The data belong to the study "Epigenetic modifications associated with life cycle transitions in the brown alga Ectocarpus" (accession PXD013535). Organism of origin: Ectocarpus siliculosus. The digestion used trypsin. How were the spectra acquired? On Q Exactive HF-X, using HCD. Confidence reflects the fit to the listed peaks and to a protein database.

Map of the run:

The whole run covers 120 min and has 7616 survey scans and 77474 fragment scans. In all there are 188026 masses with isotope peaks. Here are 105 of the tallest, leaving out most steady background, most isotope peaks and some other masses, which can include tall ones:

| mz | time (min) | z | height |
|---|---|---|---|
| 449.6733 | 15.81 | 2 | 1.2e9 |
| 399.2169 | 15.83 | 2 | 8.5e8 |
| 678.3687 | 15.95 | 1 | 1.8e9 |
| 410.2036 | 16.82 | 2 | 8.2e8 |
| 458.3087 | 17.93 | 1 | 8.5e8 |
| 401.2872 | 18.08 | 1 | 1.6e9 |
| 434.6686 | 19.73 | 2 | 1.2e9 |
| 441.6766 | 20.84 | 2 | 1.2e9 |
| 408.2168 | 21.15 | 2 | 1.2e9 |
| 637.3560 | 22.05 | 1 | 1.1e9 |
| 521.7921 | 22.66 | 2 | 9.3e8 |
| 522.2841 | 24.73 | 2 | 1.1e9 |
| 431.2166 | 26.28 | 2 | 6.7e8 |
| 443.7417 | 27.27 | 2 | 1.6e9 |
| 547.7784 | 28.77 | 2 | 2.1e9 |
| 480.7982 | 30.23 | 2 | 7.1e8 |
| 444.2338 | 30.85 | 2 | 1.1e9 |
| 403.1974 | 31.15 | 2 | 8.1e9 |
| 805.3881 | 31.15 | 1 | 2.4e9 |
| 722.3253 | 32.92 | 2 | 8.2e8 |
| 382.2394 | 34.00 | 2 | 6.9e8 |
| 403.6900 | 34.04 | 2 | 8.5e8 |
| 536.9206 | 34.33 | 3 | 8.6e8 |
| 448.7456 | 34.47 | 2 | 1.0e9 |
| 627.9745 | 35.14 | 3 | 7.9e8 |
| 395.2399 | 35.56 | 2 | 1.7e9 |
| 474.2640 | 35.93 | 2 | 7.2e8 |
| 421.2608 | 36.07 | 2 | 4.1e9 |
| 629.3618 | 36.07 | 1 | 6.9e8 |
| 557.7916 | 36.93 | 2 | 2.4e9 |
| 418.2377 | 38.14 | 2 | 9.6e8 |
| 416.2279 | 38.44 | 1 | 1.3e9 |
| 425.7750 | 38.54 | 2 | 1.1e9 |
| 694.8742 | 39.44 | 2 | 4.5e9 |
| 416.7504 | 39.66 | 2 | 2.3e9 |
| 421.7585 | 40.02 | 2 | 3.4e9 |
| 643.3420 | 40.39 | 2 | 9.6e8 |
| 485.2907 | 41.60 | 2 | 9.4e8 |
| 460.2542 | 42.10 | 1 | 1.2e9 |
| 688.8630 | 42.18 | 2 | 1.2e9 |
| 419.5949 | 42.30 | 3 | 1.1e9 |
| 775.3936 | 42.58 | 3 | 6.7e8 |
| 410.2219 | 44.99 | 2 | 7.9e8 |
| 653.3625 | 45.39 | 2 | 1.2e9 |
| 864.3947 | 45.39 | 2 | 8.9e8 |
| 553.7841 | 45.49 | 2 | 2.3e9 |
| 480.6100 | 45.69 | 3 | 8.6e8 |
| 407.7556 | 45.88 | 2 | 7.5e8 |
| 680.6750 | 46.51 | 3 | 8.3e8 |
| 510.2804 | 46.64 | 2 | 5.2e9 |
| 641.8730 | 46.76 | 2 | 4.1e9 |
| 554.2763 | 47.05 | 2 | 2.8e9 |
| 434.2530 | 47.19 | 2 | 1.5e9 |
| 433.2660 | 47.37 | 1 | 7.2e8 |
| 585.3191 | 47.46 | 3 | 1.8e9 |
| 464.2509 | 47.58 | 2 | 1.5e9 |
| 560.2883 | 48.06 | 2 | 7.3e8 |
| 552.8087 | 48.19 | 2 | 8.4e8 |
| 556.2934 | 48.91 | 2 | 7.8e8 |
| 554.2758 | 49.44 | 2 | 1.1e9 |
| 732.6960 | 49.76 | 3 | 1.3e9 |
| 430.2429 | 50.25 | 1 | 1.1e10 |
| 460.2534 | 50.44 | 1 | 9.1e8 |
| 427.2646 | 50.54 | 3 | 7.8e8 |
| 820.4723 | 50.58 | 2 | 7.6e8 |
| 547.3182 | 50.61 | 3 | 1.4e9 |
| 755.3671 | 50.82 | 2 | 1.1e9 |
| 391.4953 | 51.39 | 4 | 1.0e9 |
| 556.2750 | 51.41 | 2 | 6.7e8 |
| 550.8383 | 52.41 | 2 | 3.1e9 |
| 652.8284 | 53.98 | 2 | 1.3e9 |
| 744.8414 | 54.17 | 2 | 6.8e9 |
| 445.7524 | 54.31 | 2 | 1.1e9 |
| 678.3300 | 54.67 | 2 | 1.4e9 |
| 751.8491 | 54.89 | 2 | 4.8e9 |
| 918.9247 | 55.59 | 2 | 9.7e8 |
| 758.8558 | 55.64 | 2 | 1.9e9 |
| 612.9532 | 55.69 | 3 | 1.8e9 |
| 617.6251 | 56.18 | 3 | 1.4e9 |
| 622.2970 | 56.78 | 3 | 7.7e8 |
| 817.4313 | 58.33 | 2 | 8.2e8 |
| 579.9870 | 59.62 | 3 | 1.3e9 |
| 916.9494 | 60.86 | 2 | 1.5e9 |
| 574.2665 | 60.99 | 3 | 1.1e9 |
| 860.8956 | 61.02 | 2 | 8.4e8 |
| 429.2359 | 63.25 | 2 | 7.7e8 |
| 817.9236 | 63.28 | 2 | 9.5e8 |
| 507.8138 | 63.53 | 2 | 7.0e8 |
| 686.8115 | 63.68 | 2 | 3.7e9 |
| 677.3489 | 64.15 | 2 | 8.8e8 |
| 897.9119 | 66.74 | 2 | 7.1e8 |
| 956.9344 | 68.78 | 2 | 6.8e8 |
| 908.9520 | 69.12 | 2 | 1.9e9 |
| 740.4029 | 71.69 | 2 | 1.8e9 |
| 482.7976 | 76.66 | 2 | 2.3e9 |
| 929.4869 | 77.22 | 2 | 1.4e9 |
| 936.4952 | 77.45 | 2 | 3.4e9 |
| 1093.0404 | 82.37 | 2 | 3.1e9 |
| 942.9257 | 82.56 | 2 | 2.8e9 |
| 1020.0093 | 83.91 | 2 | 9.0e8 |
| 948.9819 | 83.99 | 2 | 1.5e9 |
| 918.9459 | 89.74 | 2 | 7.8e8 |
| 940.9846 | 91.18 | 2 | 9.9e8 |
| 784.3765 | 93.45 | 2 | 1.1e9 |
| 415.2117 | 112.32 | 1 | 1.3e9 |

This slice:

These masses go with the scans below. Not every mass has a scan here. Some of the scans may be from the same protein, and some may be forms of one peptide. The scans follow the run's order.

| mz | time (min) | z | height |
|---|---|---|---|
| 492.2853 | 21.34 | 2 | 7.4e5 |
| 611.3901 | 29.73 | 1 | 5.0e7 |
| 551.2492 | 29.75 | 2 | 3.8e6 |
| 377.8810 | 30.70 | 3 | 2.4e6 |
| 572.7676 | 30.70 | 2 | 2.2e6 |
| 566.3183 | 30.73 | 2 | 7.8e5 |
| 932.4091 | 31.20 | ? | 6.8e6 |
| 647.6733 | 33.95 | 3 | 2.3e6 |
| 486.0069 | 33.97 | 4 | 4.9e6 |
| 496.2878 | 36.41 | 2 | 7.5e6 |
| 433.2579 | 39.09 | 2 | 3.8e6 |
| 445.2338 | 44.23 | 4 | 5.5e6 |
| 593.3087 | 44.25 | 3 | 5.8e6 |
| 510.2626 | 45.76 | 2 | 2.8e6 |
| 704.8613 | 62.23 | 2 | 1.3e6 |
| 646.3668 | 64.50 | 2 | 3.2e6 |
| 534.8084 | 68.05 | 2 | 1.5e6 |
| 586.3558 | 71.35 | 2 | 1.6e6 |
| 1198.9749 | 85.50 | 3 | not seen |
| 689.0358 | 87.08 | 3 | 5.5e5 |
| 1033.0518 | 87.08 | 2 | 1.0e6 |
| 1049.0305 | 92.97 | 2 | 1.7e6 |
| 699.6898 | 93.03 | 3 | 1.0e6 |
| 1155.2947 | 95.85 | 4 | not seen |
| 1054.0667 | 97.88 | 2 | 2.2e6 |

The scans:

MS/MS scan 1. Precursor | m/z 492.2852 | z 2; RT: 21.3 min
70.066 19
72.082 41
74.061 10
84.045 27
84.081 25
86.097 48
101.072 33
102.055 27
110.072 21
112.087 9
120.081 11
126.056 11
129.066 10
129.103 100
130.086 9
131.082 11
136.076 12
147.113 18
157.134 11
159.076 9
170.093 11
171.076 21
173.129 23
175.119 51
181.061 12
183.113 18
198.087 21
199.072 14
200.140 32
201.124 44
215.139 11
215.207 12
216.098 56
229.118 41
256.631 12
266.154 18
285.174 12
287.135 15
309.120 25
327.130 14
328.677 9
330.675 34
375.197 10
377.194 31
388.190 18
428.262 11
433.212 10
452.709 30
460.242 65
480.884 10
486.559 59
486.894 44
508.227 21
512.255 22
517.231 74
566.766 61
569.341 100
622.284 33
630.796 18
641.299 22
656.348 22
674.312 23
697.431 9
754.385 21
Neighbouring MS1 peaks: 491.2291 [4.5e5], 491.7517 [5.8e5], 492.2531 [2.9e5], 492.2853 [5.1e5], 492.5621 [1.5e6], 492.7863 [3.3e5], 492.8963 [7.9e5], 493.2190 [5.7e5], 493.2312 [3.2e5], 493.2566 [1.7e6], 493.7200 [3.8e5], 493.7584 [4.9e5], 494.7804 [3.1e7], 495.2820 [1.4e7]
Matched peaks: 175.119 -> y1 +R, 569.341 -> y5, 285.174 -> y5(2+), 697.431 -> y6 +K, 216.098 -> b2 +TN, 287.135 -> b3 +A, 198.087 -> b2-H2O, 199.072 -> b2-NH3, 74.061 -> a1, 70.066 -> P immonium, 84.081 -> K-NH3 immonium, 86.097 -> L/I immonium, 112.087 -> R-NH3 immonium
Peptide call: TNAKPPLSR, 0.98
Protein: Prolyl 4-hydroxylase alpha-1 subunit-like protein (Esi_0206_0006, D8LI73)

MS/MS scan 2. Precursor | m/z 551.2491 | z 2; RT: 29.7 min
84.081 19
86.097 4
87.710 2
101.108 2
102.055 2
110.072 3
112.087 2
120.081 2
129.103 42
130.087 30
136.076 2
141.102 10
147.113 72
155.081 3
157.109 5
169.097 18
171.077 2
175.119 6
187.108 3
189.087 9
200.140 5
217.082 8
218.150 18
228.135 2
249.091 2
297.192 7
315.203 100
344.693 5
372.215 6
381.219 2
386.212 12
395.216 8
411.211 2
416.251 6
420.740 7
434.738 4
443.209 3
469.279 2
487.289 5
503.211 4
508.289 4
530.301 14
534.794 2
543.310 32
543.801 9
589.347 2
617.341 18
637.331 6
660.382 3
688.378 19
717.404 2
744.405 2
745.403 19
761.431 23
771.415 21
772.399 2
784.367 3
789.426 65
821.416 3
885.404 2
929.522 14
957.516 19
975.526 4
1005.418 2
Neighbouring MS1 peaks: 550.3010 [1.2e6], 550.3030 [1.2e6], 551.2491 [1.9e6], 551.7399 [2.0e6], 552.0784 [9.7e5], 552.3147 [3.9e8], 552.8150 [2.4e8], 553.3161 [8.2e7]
Matched peaks: 175.119 -> y1 +R, 508.289 -> y4 +GYL, 637.331 -> y5 +E, 784.367 -> y6 +M(ox), 443.209 -> y7(2+) +T, 217.082 -> b2 +SE, 157.109 -> y1-H2O, 821.416 -> y7-CH4SO, 411.211 -> y7-CH4SO(2+), 189.087 -> a2, 86.097 -> L/I immonium, 102.055 -> E immonium, 112.087 -> R-NH3 immonium, 136.076 -> Y immonium
Peptide call: SETM(ox)EGYLR, 0.90
Protein: Uncharacterized protein (Esi_0207_0029, D7FQR1)

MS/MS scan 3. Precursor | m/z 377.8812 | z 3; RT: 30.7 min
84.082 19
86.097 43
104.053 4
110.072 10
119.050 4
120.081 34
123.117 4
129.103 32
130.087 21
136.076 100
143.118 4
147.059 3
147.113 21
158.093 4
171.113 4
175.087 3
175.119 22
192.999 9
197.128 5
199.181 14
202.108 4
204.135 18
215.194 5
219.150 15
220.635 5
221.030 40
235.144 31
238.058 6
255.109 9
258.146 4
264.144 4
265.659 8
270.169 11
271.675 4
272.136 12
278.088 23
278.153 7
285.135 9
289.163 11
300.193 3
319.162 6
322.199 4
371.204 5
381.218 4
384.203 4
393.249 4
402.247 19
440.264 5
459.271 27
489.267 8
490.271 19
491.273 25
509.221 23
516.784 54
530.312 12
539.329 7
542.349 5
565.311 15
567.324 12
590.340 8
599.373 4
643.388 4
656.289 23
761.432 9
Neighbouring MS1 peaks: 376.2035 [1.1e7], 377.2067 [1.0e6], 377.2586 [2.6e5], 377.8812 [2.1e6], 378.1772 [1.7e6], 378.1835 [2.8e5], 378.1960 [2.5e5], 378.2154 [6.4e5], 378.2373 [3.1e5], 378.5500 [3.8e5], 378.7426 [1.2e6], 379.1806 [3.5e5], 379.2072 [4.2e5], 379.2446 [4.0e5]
Matched peaks: 175.119 -> y1 +R, 289.163 -> y2 +N, 402.247 -> y3 +L, 565.311 -> y4 +Y, 761.432 -> y6 +PV, 381.218 -> y6(2+), 459.271 -> y7(2+) +R, 516.784 -> y8(2+) +D, 371.204 -> b3 +VDR, 567.324 -> b5 +PV, 158.093 -> y1-NH3, 272.136 -> y2-NH3, 539.329 -> a5, 490.271 -> int. VYLN, 86.097 -> L/I immonium, 136.076 -> Y immonium
Peptide call: VDRPVYLNR, 0.99
Protein: Type I phosphodiesterase/nucleotide pyrophosphatase (Esi_0104_0083, D7FH31)

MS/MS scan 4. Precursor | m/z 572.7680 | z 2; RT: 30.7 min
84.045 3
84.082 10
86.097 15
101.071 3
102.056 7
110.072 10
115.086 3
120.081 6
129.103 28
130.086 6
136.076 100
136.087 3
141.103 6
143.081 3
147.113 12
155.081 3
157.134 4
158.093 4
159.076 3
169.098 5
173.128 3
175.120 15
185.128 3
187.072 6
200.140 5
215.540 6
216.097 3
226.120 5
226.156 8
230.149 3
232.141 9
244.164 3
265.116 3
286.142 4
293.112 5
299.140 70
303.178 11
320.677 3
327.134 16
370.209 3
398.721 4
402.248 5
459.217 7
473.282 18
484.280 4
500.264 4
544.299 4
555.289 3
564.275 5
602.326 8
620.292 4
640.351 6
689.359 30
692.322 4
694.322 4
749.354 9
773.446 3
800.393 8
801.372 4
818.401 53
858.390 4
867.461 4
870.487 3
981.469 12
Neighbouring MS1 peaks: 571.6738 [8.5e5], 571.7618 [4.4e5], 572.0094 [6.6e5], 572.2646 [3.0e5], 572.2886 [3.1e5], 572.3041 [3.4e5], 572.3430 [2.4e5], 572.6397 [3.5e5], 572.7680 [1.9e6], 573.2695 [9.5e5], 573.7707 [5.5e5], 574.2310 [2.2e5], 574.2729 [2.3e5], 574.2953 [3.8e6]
Matched peaks: 175.120 -> y1 +R, 303.178 -> y3 +GA, 402.248 -> y4 +V, 473.282 -> y5 +A, 602.326 -> y6 +E, 689.359 -> y7 +S, 818.401 -> y8 +E, 981.469 -> y9 +Y, 327.134 -> b2 +YY, 158.093 -> y1-NH3, 800.393 -> y8-H2O, 801.372 -> y8-NH3, 299.140 -> a2, 293.112 -> int. YE, 84.045 -> E-H2O immonium, 102.056 -> E immonium, 136.076 -> Y immonium
Peptide call: YYESEAVGAR, 0.99
Protein: Type I phosphodiesterase/nucleotide pyrophosphatase (Esi_0104_0083, D7FH31)

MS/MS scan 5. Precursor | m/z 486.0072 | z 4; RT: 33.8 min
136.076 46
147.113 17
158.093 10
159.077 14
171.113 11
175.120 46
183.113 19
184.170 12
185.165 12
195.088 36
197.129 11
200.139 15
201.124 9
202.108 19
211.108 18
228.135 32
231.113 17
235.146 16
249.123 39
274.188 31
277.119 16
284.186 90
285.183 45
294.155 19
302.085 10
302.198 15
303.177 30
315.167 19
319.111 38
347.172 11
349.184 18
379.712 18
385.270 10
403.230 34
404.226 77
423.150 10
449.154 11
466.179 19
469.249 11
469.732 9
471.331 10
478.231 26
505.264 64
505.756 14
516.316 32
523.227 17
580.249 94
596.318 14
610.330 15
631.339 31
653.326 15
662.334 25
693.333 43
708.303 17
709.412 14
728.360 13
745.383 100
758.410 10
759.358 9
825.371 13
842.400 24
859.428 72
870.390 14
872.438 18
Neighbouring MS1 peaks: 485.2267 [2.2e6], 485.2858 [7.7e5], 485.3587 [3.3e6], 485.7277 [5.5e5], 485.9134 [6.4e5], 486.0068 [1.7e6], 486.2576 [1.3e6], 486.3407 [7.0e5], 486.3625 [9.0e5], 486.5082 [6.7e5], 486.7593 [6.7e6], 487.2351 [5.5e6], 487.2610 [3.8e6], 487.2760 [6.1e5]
Matched peaks: 175.120 -> y1 +R, 303.177 -> y3 +GA, 404.226 -> y4 +T, 505.264 -> y5 +T, 195.088 -> b2 +GH, 294.155 -> b3 +V, 759.358 -> b7, 872.438 -> b8 +L, 662.334 -> b12(2+), 158.093 -> y1-NH3, 653.326 -> b12-H2O(2+), 315.167 -> int. LSN
Peptide call: GHVHAQELHLSNLTTGAR, 0.99
Protein: Uncharacterized protein (Esi_0207_0029, D7FQR1)
Another precursor seems to contribute: LNNDLEVR, 2+, precursor 486.76. Ions: 228.135 -> b2, 274.188 -> y2, 403.230 -> y3, 516.316 -> y4, 631.339 -> y5, 745.383 -> y6, 859.428 -> y7

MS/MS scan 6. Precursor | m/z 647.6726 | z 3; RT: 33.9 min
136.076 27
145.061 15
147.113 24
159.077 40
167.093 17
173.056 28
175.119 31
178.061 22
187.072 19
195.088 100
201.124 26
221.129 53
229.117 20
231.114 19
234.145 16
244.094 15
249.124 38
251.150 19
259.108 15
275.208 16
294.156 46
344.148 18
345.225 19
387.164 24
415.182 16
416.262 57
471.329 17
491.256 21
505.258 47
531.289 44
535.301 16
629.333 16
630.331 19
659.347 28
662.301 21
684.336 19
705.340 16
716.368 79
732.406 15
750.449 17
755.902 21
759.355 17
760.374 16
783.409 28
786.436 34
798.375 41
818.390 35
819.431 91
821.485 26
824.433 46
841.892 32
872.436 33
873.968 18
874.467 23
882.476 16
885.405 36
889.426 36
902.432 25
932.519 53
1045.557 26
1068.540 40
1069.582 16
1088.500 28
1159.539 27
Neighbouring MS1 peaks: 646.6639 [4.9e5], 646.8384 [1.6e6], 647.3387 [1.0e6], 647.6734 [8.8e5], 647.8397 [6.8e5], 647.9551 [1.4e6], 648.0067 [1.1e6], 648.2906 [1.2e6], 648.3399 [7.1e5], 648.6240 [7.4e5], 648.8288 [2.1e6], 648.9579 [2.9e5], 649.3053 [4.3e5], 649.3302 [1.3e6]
Same neutral mass as scan 5, at another charge and at about the same time. The peaks in common include scan 5's b2, b3, b7, b8 and y1.
Matched peaks: 175.119 -> y1 +R, 732.406 -> y7, 819.431 -> y8 +S, 932.519 -> y9 +L, 1069.582 -> y10 +H, 535.301 -> y10(2+), 755.902 -> y14(2+), 824.433 -> y15(2+) +H, 873.968 -> y16(2+) +V, 195.088 -> b2 +GH, 294.156 -> b3 +V, 759.355 -> b7, 872.436 -> b8 +L, 505.258 -> b9(2+) +H, 167.093 -> a2, 874.467 -> y16(2+) 13C
Peptide call: GHVHAQELHLSNLTTGAR, 0.99
Protein: Uncharacterized protein (Esi_0207_0029, D7FQR1)

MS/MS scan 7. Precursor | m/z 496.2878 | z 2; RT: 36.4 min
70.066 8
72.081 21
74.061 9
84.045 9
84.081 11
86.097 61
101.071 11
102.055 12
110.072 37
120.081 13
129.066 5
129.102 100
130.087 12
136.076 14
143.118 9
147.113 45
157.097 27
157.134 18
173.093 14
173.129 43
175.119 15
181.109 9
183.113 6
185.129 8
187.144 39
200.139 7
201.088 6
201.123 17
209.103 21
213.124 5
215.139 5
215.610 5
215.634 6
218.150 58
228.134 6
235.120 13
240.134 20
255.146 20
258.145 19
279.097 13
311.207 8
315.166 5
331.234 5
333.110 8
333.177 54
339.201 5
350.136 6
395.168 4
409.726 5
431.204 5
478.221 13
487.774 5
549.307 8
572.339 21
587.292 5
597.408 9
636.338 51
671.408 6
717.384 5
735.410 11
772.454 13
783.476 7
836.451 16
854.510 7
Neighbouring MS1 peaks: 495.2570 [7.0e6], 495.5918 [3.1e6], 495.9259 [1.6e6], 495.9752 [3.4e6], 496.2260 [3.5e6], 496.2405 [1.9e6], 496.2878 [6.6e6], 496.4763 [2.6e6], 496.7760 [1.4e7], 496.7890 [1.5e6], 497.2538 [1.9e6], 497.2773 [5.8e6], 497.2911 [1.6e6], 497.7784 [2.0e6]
Matched peaks: 175.119 -> y1 +R, 597.408 -> y5, 783.476 -> y7 +AD, 854.510 -> y8 +A, 209.103 -> b2 +HA, 395.168 -> b4 +AD, 587.292 -> b6-H2O, 181.109 -> a2, 487.774 -> p-NH3(2+), 70.066 -> P immonium, 72.081 -> V immonium, 86.097 -> L/I immonium, 110.072 -> H immonium
Peptide call: HAADIPLVR, 0.98
Protein: Type I phosphodiesterase/nucleotide pyrophosphatase (Esi_0104_0083, D7FH31)

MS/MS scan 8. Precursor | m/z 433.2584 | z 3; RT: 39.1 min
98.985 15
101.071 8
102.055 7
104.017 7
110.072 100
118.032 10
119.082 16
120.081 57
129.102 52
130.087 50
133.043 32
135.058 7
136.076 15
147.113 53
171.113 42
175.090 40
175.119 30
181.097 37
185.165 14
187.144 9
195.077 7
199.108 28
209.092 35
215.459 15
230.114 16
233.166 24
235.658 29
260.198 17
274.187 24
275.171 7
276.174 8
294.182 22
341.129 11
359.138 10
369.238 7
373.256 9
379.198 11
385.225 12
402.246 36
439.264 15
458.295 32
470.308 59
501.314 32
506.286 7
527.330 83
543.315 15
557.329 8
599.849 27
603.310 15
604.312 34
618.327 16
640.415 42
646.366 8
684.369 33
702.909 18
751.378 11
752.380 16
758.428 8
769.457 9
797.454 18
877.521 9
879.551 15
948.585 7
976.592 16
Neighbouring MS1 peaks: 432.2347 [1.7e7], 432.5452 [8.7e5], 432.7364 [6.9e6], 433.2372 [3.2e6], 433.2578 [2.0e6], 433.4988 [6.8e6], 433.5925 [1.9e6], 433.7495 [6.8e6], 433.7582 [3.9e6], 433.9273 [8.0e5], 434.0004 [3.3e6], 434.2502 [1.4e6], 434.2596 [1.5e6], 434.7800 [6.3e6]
Matched peaks: 175.119 -> y1 +R, 274.187 -> y2 +V, 402.246 -> y3 +Q, 501.314 -> y4 +V, 599.849 -> y10(2+), 684.369 -> b6, 797.454 -> b7 +L, 185.165 -> a2, 769.457 -> a7, 101.071 -> Q immonium, 102.055 -> E immonium
Peptide call: VLREEGLVQVR, 0.98
Protein: Type I phosphodiesterase/nucleotide pyrophosphatase (Esi_0104_0083, D7FH31)

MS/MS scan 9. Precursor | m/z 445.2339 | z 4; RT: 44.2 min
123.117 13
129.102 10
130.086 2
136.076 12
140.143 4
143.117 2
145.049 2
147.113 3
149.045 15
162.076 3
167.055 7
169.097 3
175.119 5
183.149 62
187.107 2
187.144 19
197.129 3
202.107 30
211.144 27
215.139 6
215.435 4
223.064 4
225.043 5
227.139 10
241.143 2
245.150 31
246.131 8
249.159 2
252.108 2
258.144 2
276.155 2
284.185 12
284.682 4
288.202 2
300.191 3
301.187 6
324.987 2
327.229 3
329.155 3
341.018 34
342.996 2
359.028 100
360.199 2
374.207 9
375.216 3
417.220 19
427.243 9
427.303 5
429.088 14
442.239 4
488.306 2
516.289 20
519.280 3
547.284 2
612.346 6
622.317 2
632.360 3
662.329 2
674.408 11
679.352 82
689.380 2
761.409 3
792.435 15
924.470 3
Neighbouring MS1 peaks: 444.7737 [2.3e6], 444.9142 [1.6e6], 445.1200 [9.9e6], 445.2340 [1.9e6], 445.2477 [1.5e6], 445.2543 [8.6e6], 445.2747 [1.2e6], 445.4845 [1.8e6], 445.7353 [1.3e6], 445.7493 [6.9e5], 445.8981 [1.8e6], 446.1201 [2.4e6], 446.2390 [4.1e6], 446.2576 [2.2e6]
Matched peaks: 147.113 -> y1 +K, 276.155 -> y2 +E, 519.280 -> y4 +DK, 632.360 -> y5 +L, 761.409 -> y6 +E, 924.470 -> y7 +Y, 129.102 -> y1-H2O, 130.086 -> y1-NH3, 258.144 -> y2-H2O, 136.076 -> Y immonium
Peptide call: INHFTQIYELDKEK, 0.90
Protein: Uncharacterized protein (Esi_0207_0029, D7FQR1)
Another precursor seems to contribute: RGDLIGVTGYPGK, 3+, precursor 444.91. Ions: 301.187 -> y3, 329.155 -> b3, 442.239 -> b4, 612.346 -> b6, 622.317 -> y6

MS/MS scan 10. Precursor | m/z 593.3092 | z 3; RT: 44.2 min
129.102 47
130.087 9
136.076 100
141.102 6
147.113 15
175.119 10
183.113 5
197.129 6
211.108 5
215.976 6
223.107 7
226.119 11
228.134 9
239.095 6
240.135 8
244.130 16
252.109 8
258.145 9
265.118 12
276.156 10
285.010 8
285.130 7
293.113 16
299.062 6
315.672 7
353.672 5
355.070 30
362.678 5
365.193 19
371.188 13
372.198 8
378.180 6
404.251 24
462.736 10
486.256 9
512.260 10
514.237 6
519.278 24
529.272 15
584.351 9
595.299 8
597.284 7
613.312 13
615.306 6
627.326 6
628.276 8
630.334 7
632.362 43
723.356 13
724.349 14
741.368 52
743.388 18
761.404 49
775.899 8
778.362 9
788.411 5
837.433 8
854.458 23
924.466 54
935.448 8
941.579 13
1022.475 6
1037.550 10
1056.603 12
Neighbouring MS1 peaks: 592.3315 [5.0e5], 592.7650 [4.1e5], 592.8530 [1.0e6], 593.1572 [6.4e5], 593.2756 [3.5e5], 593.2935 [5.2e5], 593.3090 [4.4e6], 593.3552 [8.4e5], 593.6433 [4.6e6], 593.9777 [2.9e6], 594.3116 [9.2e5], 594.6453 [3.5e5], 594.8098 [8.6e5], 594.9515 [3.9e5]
Same neutral mass as scan 9, at another charge and at about the same time. Shared peaks include that scan's y1, y2, y4, y5, y6 and y7.
Matched peaks: 147.113 -> y1 +K, 276.156 -> y2 +E, 404.251 -> y3 +K, 519.278 -> y4 +D, 632.362 -> y5 +L, 761.404 -> y6 +E, 924.466 -> y7 +Y, 462.736 -> y7(2+), 1037.550 -> y8 +I, 775.899 -> y12(2+), 228.134 -> b2 +IN, 365.193 -> b3 +H, 512.260 -> b4 +F, 613.312 -> b5 +T, 741.368 -> b6 +Q, 371.188 -> b6(2+), 854.458 -> b7 +I, 129.102 -> y1-H2O, 130.087 -> y1-NH3, 258.145 -> y2-H2O, 743.388 -> y6-H2O, 372.198 -> y6-H2O(2+), 211.108 -> b2-NH3, 595.299 -> b5-H2O, 723.356 -> b6-H2O, 362.678 -> b6-NH3(2+), 837.433 -> b7-NH3, 244.130 -> int. DK, 252.109 -> int. NH, 265.118 -> int. YE-CO, 293.113 -> int. YE, 486.256 -> int. ELDK, 514.237 -> int. HFTQ, 136.076 -> Y immonium
Peptide call: INHFTQIYELDKEK, 0.99
Protein: Uncharacterized protein (Esi_0207_0029, D7FQR1)

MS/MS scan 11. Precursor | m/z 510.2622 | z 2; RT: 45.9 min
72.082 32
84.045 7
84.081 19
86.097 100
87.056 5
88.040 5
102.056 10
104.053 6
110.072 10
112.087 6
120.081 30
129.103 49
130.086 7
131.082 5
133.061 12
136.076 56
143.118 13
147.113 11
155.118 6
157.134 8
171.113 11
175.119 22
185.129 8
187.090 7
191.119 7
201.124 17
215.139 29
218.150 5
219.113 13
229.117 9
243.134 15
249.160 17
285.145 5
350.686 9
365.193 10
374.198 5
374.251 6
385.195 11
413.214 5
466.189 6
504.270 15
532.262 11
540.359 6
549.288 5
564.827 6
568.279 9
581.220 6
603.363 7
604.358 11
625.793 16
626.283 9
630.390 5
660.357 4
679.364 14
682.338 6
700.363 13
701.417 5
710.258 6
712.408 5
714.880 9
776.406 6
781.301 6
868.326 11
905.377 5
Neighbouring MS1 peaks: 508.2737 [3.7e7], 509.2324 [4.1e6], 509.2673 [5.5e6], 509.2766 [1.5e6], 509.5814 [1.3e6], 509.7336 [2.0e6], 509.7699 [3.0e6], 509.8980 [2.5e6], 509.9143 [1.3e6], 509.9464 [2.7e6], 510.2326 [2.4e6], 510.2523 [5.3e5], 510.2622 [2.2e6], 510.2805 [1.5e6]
Matched peaks: nothing assigned
Peptide call: unassigned

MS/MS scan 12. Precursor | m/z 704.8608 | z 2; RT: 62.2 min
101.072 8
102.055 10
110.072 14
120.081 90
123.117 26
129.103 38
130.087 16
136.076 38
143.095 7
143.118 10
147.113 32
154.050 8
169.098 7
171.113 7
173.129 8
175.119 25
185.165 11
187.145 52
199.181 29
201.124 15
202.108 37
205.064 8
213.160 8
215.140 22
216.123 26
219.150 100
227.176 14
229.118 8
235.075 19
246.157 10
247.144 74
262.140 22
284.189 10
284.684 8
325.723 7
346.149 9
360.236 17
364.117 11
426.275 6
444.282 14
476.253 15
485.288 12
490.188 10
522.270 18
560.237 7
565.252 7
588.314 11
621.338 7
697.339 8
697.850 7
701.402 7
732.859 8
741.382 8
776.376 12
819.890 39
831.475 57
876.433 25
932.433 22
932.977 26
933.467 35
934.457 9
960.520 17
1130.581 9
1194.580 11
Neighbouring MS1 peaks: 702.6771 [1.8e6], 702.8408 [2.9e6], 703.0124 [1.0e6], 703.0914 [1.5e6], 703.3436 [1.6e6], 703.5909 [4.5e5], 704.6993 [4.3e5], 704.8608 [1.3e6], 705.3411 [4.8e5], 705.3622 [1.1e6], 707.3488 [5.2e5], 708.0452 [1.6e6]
Matched peaks: 175.119 -> y1 +R, 246.157 -> y2 +A, 522.270 -> y4 +FE, 621.338 -> y5 +V, 831.475 -> y7 +PL, 960.520 -> y8 +E, 1194.580 -> y10 +SM(ox), 215.140 -> b2 +TL, 1130.581 -> y10-CH4SO, 560.237 -> b5-H2O, 187.145 -> a2, 364.117 -> int. SM(ox)E, 102.055 -> E immonium, 120.081 -> F immonium
Peptide call: TLSM(ox)EPLVFEAR, 0.99
Protein: Prolyl 4-hydroxylase alpha-1 subunit-like protein (Esi_0206_0006, D8LI73)

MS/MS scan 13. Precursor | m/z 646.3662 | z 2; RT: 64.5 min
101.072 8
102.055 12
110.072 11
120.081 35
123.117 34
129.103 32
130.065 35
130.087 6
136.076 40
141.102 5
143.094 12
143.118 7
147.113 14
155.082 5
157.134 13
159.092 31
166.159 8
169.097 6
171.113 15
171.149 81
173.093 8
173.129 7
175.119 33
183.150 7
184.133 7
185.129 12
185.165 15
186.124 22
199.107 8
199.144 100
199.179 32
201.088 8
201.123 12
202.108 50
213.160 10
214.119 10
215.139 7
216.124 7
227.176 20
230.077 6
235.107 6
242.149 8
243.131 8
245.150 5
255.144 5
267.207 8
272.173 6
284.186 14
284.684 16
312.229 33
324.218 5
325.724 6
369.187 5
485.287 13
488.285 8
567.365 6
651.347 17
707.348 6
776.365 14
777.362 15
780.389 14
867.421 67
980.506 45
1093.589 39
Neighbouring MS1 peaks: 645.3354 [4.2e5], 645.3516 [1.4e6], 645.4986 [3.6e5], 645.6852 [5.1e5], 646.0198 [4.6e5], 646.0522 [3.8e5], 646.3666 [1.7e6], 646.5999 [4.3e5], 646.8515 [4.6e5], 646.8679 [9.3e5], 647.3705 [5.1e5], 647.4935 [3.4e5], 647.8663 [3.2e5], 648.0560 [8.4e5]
Matched peaks: 175.119 -> y1 +R, 488.285 -> y4 +AIE, 651.347 -> y5 +Y, 780.389 -> y6 +E, 867.421 -> y7 +S, 980.506 -> y8 +L, 1093.589 -> y9 +I, 199.144 -> b2 +VV, 312.229 -> b3 +I, 171.149 -> a2, 157.134 -> int. AI-CO, 173.129 -> int. LS-CO, 185.129 -> int. AI, 185.165 -> int. VI-CO, 199.179 -> int. IL-CO, 201.123 -> int. LS, 213.160 -> int. VI, 227.176 -> int. IL, 235.107 -> int. YA, 102.055 -> E immonium, 136.076 -> Y immonium
Peptide call: VVILSEYAIER, 0.99
Protein: Type I phosphodiesterase/nucleotide pyrophosphatase (Esi_0104_0083, D7FH31)

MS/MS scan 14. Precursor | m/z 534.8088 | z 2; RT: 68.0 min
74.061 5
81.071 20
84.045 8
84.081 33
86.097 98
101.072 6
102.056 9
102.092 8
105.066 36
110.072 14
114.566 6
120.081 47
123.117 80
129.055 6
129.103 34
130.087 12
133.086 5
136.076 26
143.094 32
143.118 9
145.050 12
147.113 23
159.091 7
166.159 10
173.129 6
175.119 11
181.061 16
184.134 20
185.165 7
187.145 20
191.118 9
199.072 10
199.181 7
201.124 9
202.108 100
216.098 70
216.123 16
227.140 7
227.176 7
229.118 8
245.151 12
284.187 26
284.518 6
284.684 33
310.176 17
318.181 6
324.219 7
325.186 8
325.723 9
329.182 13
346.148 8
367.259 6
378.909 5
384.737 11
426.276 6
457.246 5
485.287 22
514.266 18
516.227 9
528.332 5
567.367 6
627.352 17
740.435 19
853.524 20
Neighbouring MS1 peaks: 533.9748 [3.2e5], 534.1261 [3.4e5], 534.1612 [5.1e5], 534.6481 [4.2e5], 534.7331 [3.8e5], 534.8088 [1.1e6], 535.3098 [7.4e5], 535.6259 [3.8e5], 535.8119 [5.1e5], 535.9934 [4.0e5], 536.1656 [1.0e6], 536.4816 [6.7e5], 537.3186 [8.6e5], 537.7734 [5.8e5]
Matched peaks: 147.113 -> y1 +K, 310.176 -> y2 +Y, 457.246 -> y3 +F, 514.266 -> y4 +G, 627.352 -> y5 +L, 740.435 -> y6 +L, 853.524 -> y7 +L, 216.098 -> b2 +SQ, 329.182 -> b3 +L, 129.103 -> y1-H2O, 130.087 -> y1-NH3, 199.072 -> b2-NH3, 318.181 -> int. LGF, 84.045 -> Q-NH3 immonium, 84.081 -> K-NH3 immonium, 86.097 -> L/I immonium, 101.072 -> Q immonium, 120.081 -> F immonium, 136.076 -> Y immonium
Peptide call: SQLLLGFYK, 0.99
Protein: Uncharacterized protein (Esi_0000_0085, D8LAY1)

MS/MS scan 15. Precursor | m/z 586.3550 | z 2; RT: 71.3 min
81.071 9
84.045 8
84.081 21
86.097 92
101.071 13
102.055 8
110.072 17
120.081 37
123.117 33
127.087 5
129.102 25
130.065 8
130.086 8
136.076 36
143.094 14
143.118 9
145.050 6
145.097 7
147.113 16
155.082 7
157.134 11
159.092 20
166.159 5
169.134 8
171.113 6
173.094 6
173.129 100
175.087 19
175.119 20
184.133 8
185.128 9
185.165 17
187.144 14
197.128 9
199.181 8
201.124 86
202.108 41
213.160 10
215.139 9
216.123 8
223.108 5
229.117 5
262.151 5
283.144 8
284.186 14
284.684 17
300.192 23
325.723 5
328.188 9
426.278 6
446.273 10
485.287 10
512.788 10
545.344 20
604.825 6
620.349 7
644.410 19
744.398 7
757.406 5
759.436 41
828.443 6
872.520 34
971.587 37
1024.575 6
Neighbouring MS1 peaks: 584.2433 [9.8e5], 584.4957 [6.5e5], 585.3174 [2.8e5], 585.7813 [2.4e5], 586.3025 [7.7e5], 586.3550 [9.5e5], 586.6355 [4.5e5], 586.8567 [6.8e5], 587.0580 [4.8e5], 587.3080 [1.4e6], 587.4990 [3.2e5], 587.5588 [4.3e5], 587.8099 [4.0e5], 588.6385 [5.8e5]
Matched peaks: 175.119 -> y1 +R, 262.151 -> y2 +S, 446.273 -> y4 +AL, 545.344 -> y5 +V, 644.410 -> y6 +V, 759.436 -> y7 +D, 872.520 -> y8 +L, 971.587 -> y9 +V, 201.124 -> b2 +TV, 300.192 -> b3 +V, 173.129 -> a2, 143.118 -> int. VA-CO, 157.134 -> int. AL-CO, 171.113 -> int. VA, 185.128 -> int. AL, 185.165 -> int. VL-CO, 213.160 -> int. VL, 229.117 -> int. LD, 328.188 -> int. VLD, 86.097 -> L/I immonium
Peptide call: TVVLDVVALSR, 0.99
Protein: Type I phosphodiesterase/nucleotide pyrophosphatase (Esi_0104_0083, D7FH31)

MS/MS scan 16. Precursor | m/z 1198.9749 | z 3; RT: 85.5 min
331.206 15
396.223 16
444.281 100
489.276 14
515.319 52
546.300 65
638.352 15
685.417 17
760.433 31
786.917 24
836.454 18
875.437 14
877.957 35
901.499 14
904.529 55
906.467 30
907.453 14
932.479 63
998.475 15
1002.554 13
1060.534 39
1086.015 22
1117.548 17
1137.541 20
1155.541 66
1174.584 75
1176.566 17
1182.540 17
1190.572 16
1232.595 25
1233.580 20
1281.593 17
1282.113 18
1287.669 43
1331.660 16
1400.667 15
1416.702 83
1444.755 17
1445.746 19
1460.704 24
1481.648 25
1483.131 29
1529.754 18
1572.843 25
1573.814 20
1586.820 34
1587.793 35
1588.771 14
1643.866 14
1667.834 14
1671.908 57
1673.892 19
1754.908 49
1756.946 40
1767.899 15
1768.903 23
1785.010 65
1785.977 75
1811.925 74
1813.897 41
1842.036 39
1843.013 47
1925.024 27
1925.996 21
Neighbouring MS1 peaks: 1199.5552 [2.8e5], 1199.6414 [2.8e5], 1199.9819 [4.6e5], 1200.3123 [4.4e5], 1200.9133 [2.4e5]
Matched peaks: nothing assigned
Peptide call: no reliable match
Some peaks fit a peptide that may have been co-isolated: GLTYTIVRPGGLTDGAVIGPAGIELNQGDTIGGTVGR, 3+, precursor 1199.31. Ions: 489.276 -> y5, 546.300 -> y6, 760.433 -> y8, 904.529 -> b8, 932.479 -> y10, 1060.534 -> y11, 1174.584 -> y12, 1287.669 -> y13, 1416.702 -> y14, 1572.843 -> b16, 1586.820 -> y16, 1671.908 -> b17, 1754.908 -> y18, 1811.925 -> y19

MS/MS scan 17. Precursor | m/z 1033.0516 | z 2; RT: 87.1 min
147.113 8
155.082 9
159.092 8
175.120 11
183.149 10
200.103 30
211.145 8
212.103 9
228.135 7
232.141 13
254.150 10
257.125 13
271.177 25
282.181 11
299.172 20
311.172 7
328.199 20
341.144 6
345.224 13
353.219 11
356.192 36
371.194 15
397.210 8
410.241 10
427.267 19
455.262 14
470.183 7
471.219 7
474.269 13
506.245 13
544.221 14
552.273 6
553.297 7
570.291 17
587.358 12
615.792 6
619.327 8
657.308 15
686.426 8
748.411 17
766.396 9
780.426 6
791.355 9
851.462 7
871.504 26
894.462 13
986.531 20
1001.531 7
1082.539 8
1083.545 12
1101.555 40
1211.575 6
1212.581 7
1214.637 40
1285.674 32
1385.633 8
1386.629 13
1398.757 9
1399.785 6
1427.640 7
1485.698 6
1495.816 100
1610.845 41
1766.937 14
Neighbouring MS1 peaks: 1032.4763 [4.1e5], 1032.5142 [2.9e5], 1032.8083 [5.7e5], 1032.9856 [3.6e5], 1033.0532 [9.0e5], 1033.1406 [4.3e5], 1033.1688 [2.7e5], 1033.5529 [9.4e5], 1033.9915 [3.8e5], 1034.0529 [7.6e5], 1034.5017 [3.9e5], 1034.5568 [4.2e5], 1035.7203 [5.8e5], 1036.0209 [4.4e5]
Matched peaks: 175.120 -> y1 +R, 232.141 -> y2 +G, 345.224 -> y3 +L, 474.269 -> y4 +E, 587.358 -> y5 +L, 686.426 -> y6 +V, 871.504 -> y8 +GQ, 986.531 -> y9 +D, 1101.555 -> y10 +D, 1214.637 -> y11 +I, 1285.674 -> y12 +A, 1398.757 -> y13 +L, 1495.816 -> y14 +P, 748.411 -> y14(2+), 1610.845 -> y15 +D, 1766.937 -> y17 +GV, 200.103 -> b3 +AGA, 299.172 -> b4 +V, 356.192 -> b5 +G, 455.262 -> b6 +V, 570.291 -> b7 +D, 780.426 -> b9 +PL, 851.462 -> b10 +A, 328.199 -> y3-NH3, 1083.545 -> y10-H2O, 552.273 -> b7-H2O, 271.177 -> a4, 427.267 -> a6, 183.149 -> int. PL-CO, 211.145 -> int. PL, 228.135 -> int. QV, 282.181 -> int. PLA, 371.194 -> int. VGVD, 397.210 -> int. DPLA
Peptide call: AGAVGVDPLAIDDGQVLELGR, 0.99
Protein: Type I phosphodiesterase/nucleotide pyrophosphatase (Esi_0104_0083, D7FH31)

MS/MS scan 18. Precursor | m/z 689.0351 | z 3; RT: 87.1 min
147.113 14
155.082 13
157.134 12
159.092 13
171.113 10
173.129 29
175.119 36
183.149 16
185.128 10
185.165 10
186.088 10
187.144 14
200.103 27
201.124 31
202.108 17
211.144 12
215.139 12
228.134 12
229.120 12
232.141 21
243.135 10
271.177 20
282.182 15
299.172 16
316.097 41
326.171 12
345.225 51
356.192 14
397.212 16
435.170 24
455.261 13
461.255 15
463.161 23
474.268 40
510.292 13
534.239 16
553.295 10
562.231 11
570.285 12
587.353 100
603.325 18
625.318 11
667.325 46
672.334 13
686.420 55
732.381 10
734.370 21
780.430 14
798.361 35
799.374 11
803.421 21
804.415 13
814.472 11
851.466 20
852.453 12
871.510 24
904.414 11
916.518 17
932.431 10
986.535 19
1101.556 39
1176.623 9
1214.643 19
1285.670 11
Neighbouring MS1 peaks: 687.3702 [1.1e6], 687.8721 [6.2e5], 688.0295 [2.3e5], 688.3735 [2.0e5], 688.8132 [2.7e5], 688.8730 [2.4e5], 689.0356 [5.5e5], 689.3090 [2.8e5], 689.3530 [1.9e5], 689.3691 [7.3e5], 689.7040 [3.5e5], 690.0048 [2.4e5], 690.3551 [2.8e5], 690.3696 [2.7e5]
The same neutral mass as scan 17, at another charge and at about the same time. Recurring here: that scan's y4, y5, y6, y8, y9, y10, y11 and y12.
Matched peaks: 175.119 -> y1 +R, 232.141 -> y2 +G, 345.225 -> y3 +L, 474.268 -> y4 +E, 587.353 -> y5 +L, 686.420 -> y6 +V, 814.472 -> y7 +Q, 871.510 -> y8 +G, 986.535 -> y9 +D, 1101.556 -> y10 +D, 1214.643 -> y11 +I, 1285.670 -> y12 +A, 200.103 -> b3 +AGA, 299.172 -> b4 +V, 356.192 -> b5 +G, 455.261 -> b6 +V, 570.285 -> b7 +D, 780.430 -> b9 +PL, 851.466 -> b10 +A, 271.177 -> a4, 157.134 -> int. LA-CO, 171.113 -> int. AV, 183.149 -> int. PL-CO, 185.128 -> int. LA, 186.088 -> int. GQ, 201.124 -> int. ID-CO, 211.144 -> int. PL, 215.139 -> int. LE-CO, 228.134 -> int. QV, 229.120 -> int. ID, 243.135 -> int. LE, 282.182 -> int. PLA, 326.171 -> int. DPL, 397.212 -> int. DPLA, 510.292 -> int. PLAID, 625.318 -> int. PLAIDD
Peptide call: AGAVGVDPLAIDDGQVLELGR, 0.99
Protein: Type I phosphodiesterase/nucleotide pyrophosphatase (Esi_0104_0083, D7FH31)

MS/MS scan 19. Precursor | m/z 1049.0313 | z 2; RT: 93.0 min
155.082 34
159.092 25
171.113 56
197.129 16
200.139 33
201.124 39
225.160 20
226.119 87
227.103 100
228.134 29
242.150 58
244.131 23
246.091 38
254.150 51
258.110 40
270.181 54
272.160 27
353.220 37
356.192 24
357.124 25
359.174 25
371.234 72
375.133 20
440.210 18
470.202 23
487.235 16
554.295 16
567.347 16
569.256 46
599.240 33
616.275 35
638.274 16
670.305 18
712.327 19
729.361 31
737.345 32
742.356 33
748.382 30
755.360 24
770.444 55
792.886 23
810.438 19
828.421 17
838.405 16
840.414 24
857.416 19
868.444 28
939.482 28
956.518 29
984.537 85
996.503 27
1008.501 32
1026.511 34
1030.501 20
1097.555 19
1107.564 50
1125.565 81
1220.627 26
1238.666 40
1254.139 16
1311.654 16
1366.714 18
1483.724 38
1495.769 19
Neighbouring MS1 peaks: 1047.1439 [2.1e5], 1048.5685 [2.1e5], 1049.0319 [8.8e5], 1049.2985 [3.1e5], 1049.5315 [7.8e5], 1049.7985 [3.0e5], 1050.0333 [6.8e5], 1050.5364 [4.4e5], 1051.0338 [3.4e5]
Matched peaks: 244.131 -> y2 +QP, 171.113 -> b2 +VA, 270.181 -> b3 +V, 371.234 -> b4 +T, 567.347 -> b6 +PV, 810.438 -> b8 +DQ, 939.482 -> b9 +E, 1026.511 -> b10 +S, 1238.666 -> b12 +VL, 1366.714 -> b13 +Q, 1495.769 -> b14 +E, 226.119 -> y2-H2O, 227.103 -> y2-NH3, 353.220 -> b4-H2O, 1008.501 -> b10-H2O, 1107.564 -> b11-H2O, 254.150 -> int. AVT-H2O, 272.160 -> int. AVT, 356.192 -> int. NLQ, 357.124 -> int. EMN-H2O, 359.174 -> int. MNL, 375.133 -> int. EMN, 487.235 -> int. MNLQ, 569.256 -> int. PVDQE
Peptide call: VAVTPVDQESVLQEMNLQP, 0.99
Protein: Uncharacterized protein (Esi_0207_0029, D7FQR1)

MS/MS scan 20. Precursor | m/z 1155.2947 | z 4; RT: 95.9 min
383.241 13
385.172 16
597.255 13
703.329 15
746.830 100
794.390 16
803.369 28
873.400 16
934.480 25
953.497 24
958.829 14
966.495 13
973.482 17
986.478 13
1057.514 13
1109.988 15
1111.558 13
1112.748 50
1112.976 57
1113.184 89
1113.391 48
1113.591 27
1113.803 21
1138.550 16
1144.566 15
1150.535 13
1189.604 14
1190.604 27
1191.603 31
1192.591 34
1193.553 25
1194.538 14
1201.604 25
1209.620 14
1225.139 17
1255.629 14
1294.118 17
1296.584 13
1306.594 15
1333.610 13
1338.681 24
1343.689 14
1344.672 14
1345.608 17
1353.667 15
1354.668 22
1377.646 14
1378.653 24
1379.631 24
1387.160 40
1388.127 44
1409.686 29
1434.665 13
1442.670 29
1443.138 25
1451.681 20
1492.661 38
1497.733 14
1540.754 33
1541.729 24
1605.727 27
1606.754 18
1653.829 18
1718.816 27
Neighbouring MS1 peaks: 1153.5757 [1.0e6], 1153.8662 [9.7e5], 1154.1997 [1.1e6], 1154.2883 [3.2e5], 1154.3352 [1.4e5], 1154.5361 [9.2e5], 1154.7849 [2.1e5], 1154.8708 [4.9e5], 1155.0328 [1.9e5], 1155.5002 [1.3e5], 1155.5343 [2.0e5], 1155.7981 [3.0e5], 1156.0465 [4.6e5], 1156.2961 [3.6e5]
Matched peaks: nothing assigned
Peptide call: no confident match

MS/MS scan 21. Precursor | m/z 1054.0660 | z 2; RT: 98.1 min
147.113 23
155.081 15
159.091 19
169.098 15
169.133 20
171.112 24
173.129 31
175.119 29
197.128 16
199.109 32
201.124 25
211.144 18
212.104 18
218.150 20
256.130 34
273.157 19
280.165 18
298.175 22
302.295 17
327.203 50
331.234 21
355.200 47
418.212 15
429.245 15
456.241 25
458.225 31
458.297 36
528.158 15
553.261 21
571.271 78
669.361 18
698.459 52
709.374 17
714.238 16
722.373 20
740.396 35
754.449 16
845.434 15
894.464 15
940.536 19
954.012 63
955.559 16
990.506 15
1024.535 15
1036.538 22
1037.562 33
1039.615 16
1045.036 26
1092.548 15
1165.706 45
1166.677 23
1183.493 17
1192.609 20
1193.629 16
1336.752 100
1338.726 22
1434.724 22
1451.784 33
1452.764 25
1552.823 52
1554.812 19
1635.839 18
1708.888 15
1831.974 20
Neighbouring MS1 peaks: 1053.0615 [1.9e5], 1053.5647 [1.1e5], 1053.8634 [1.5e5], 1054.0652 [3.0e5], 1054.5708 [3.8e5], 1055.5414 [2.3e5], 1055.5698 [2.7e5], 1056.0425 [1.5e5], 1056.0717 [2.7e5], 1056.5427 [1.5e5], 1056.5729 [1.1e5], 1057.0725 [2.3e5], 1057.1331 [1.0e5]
Matched peaks: 147.113 -> y1 +K, 218.150 -> y2 +A, 331.234 -> y3 +L, 754.449 -> y6 +YFI, 940.536 -> y8 +SV, 1039.615 -> y9 +V, 1336.752 -> y12 +PAE, 1451.784 -> y13 +D, 1552.823 -> y14 +T, 954.012 -> y18(2+), 201.124 -> b2 +SL, 298.175 -> b3 +P, 456.241 -> b5 +TG, 280.165 -> b3-H2O, 173.129 -> a2, 256.130 -> int. PTG, 355.200 -> int. PTGV, 571.271 -> int. PTGVTD
Peptide call: SLPTGVTDPAEVSVYFILAK, 0.99
Protein: Uncharacterized protein (Esi_0000_0085, D8LAY1)

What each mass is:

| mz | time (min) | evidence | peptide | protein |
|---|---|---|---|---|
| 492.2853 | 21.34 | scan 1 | TNAKPPLSR | Prolyl 4-hydroxylase alpha-1 subunit-like protein (D8LI73) |
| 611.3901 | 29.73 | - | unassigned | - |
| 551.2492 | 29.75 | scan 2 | SETM(ox)EGYLR | Uncharacterized protein (D7FQR1) |
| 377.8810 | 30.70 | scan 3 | VDRPVYLNR | Type I phosphodiesterase/nucleotide pyrophosphatase (D7FH31) |
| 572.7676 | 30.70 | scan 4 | YYESEAVGAR | Type I phosphodiesterase/nucleotide pyrophosphatase (D7FH31) |
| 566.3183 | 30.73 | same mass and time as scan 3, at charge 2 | VDRPVYLNR | Type I phosphodiesterase/nucleotide pyrophosphatase (D7FH31) |
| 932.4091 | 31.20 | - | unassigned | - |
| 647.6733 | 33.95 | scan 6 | GHVHAQELHLSNLTTGAR | Uncharacterized protein (D7FQR1) |
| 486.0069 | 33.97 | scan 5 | GHVHAQELHLSNLTTGAR | Uncharacterized protein (D7FQR1) |
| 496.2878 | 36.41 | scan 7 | HAADIPLVR | Type I phosphodiesterase/nucleotide pyrophosphatase (D7FH31) |
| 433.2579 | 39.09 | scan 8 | VLREEGLVQVR | Type I phosphodiesterase/nucleotide pyrophosphatase (D7FH31) |
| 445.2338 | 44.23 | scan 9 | INHFTQIYELDKEK | Uncharacterized protein (D7FQR1) |
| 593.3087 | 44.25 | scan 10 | INHFTQIYELDKEK | Uncharacterized protein (D7FQR1) |
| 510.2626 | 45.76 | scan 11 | unassigned | - |
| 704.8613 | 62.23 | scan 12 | TLSM(ox)EPLVFEAR | Prolyl 4-hydroxylase alpha-1 subunit-like protein (D8LI73) |
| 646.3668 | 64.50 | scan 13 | VVILSEYAIER | Type I phosphodiesterase/nucleotide pyrophosphatase (D7FH31) |
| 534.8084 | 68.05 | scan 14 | SQLLLGFYK | Uncharacterized protein (D8LAY1) |
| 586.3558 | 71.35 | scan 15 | TVVLDVVALSR | Type I phosphodiesterase/nucleotide pyrophosphatase (D7FH31) |
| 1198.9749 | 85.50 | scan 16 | unassigned | - |
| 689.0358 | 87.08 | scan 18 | AGAVGVDPLAIDDGQVLELGR | Type I phosphodiesterase/nucleotide pyrophosphatase (D7FH31) |
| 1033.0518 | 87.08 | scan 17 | AGAVGVDPLAIDDGQVLELGR | Type I phosphodiesterase/nucleotide pyrophosphatase (D7FH31) |
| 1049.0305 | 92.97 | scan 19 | VAVTPVDQESVLQEMNLQP | Uncharacterized protein (D7FQR1) |
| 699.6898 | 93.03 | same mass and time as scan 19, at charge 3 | VAVTPVDQESVLQEMNLQP | Uncharacterized protein (D7FQR1) |
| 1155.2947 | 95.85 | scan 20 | unassigned | - |
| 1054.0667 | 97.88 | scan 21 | SLPTGVTDPAEVSVYFILAK | Uncharacterized protein (D8LAY1) |

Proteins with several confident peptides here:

- Scans 1 and 12: 2 peptides of Prolyl 4-hydroxylase alpha-1 subunit-like protein (Esi_0206_0006, D8LI73). These scans cover residues 30-38 and 195-206 of its 404 residues.
- Scans 2, 5, 6, 9, 10 and 19: 4 peptides of Uncharacterized protein (Esi_0207_0029, D7FQR1). These scans cover residues 35-43, 83-96, 145-162 and 172-190 of its 190 residues.
- Scans 3, 4, 7, 8, 13, 15, 17 and 18: 7 peptides of Type I phosphodiesterase/nucleotide pyrophosphatase (Esi_0104_0083, D7FH31). These scans cover residues 15-25, 256-296, 326-334 and 517-537 of its 564 residues.
- Scans 14 and 21: 2 peptides of Uncharacterized protein (Esi_0000_0085, D8LAY1). These scans cover residues 182-201 and 219-227 of its 314 residues.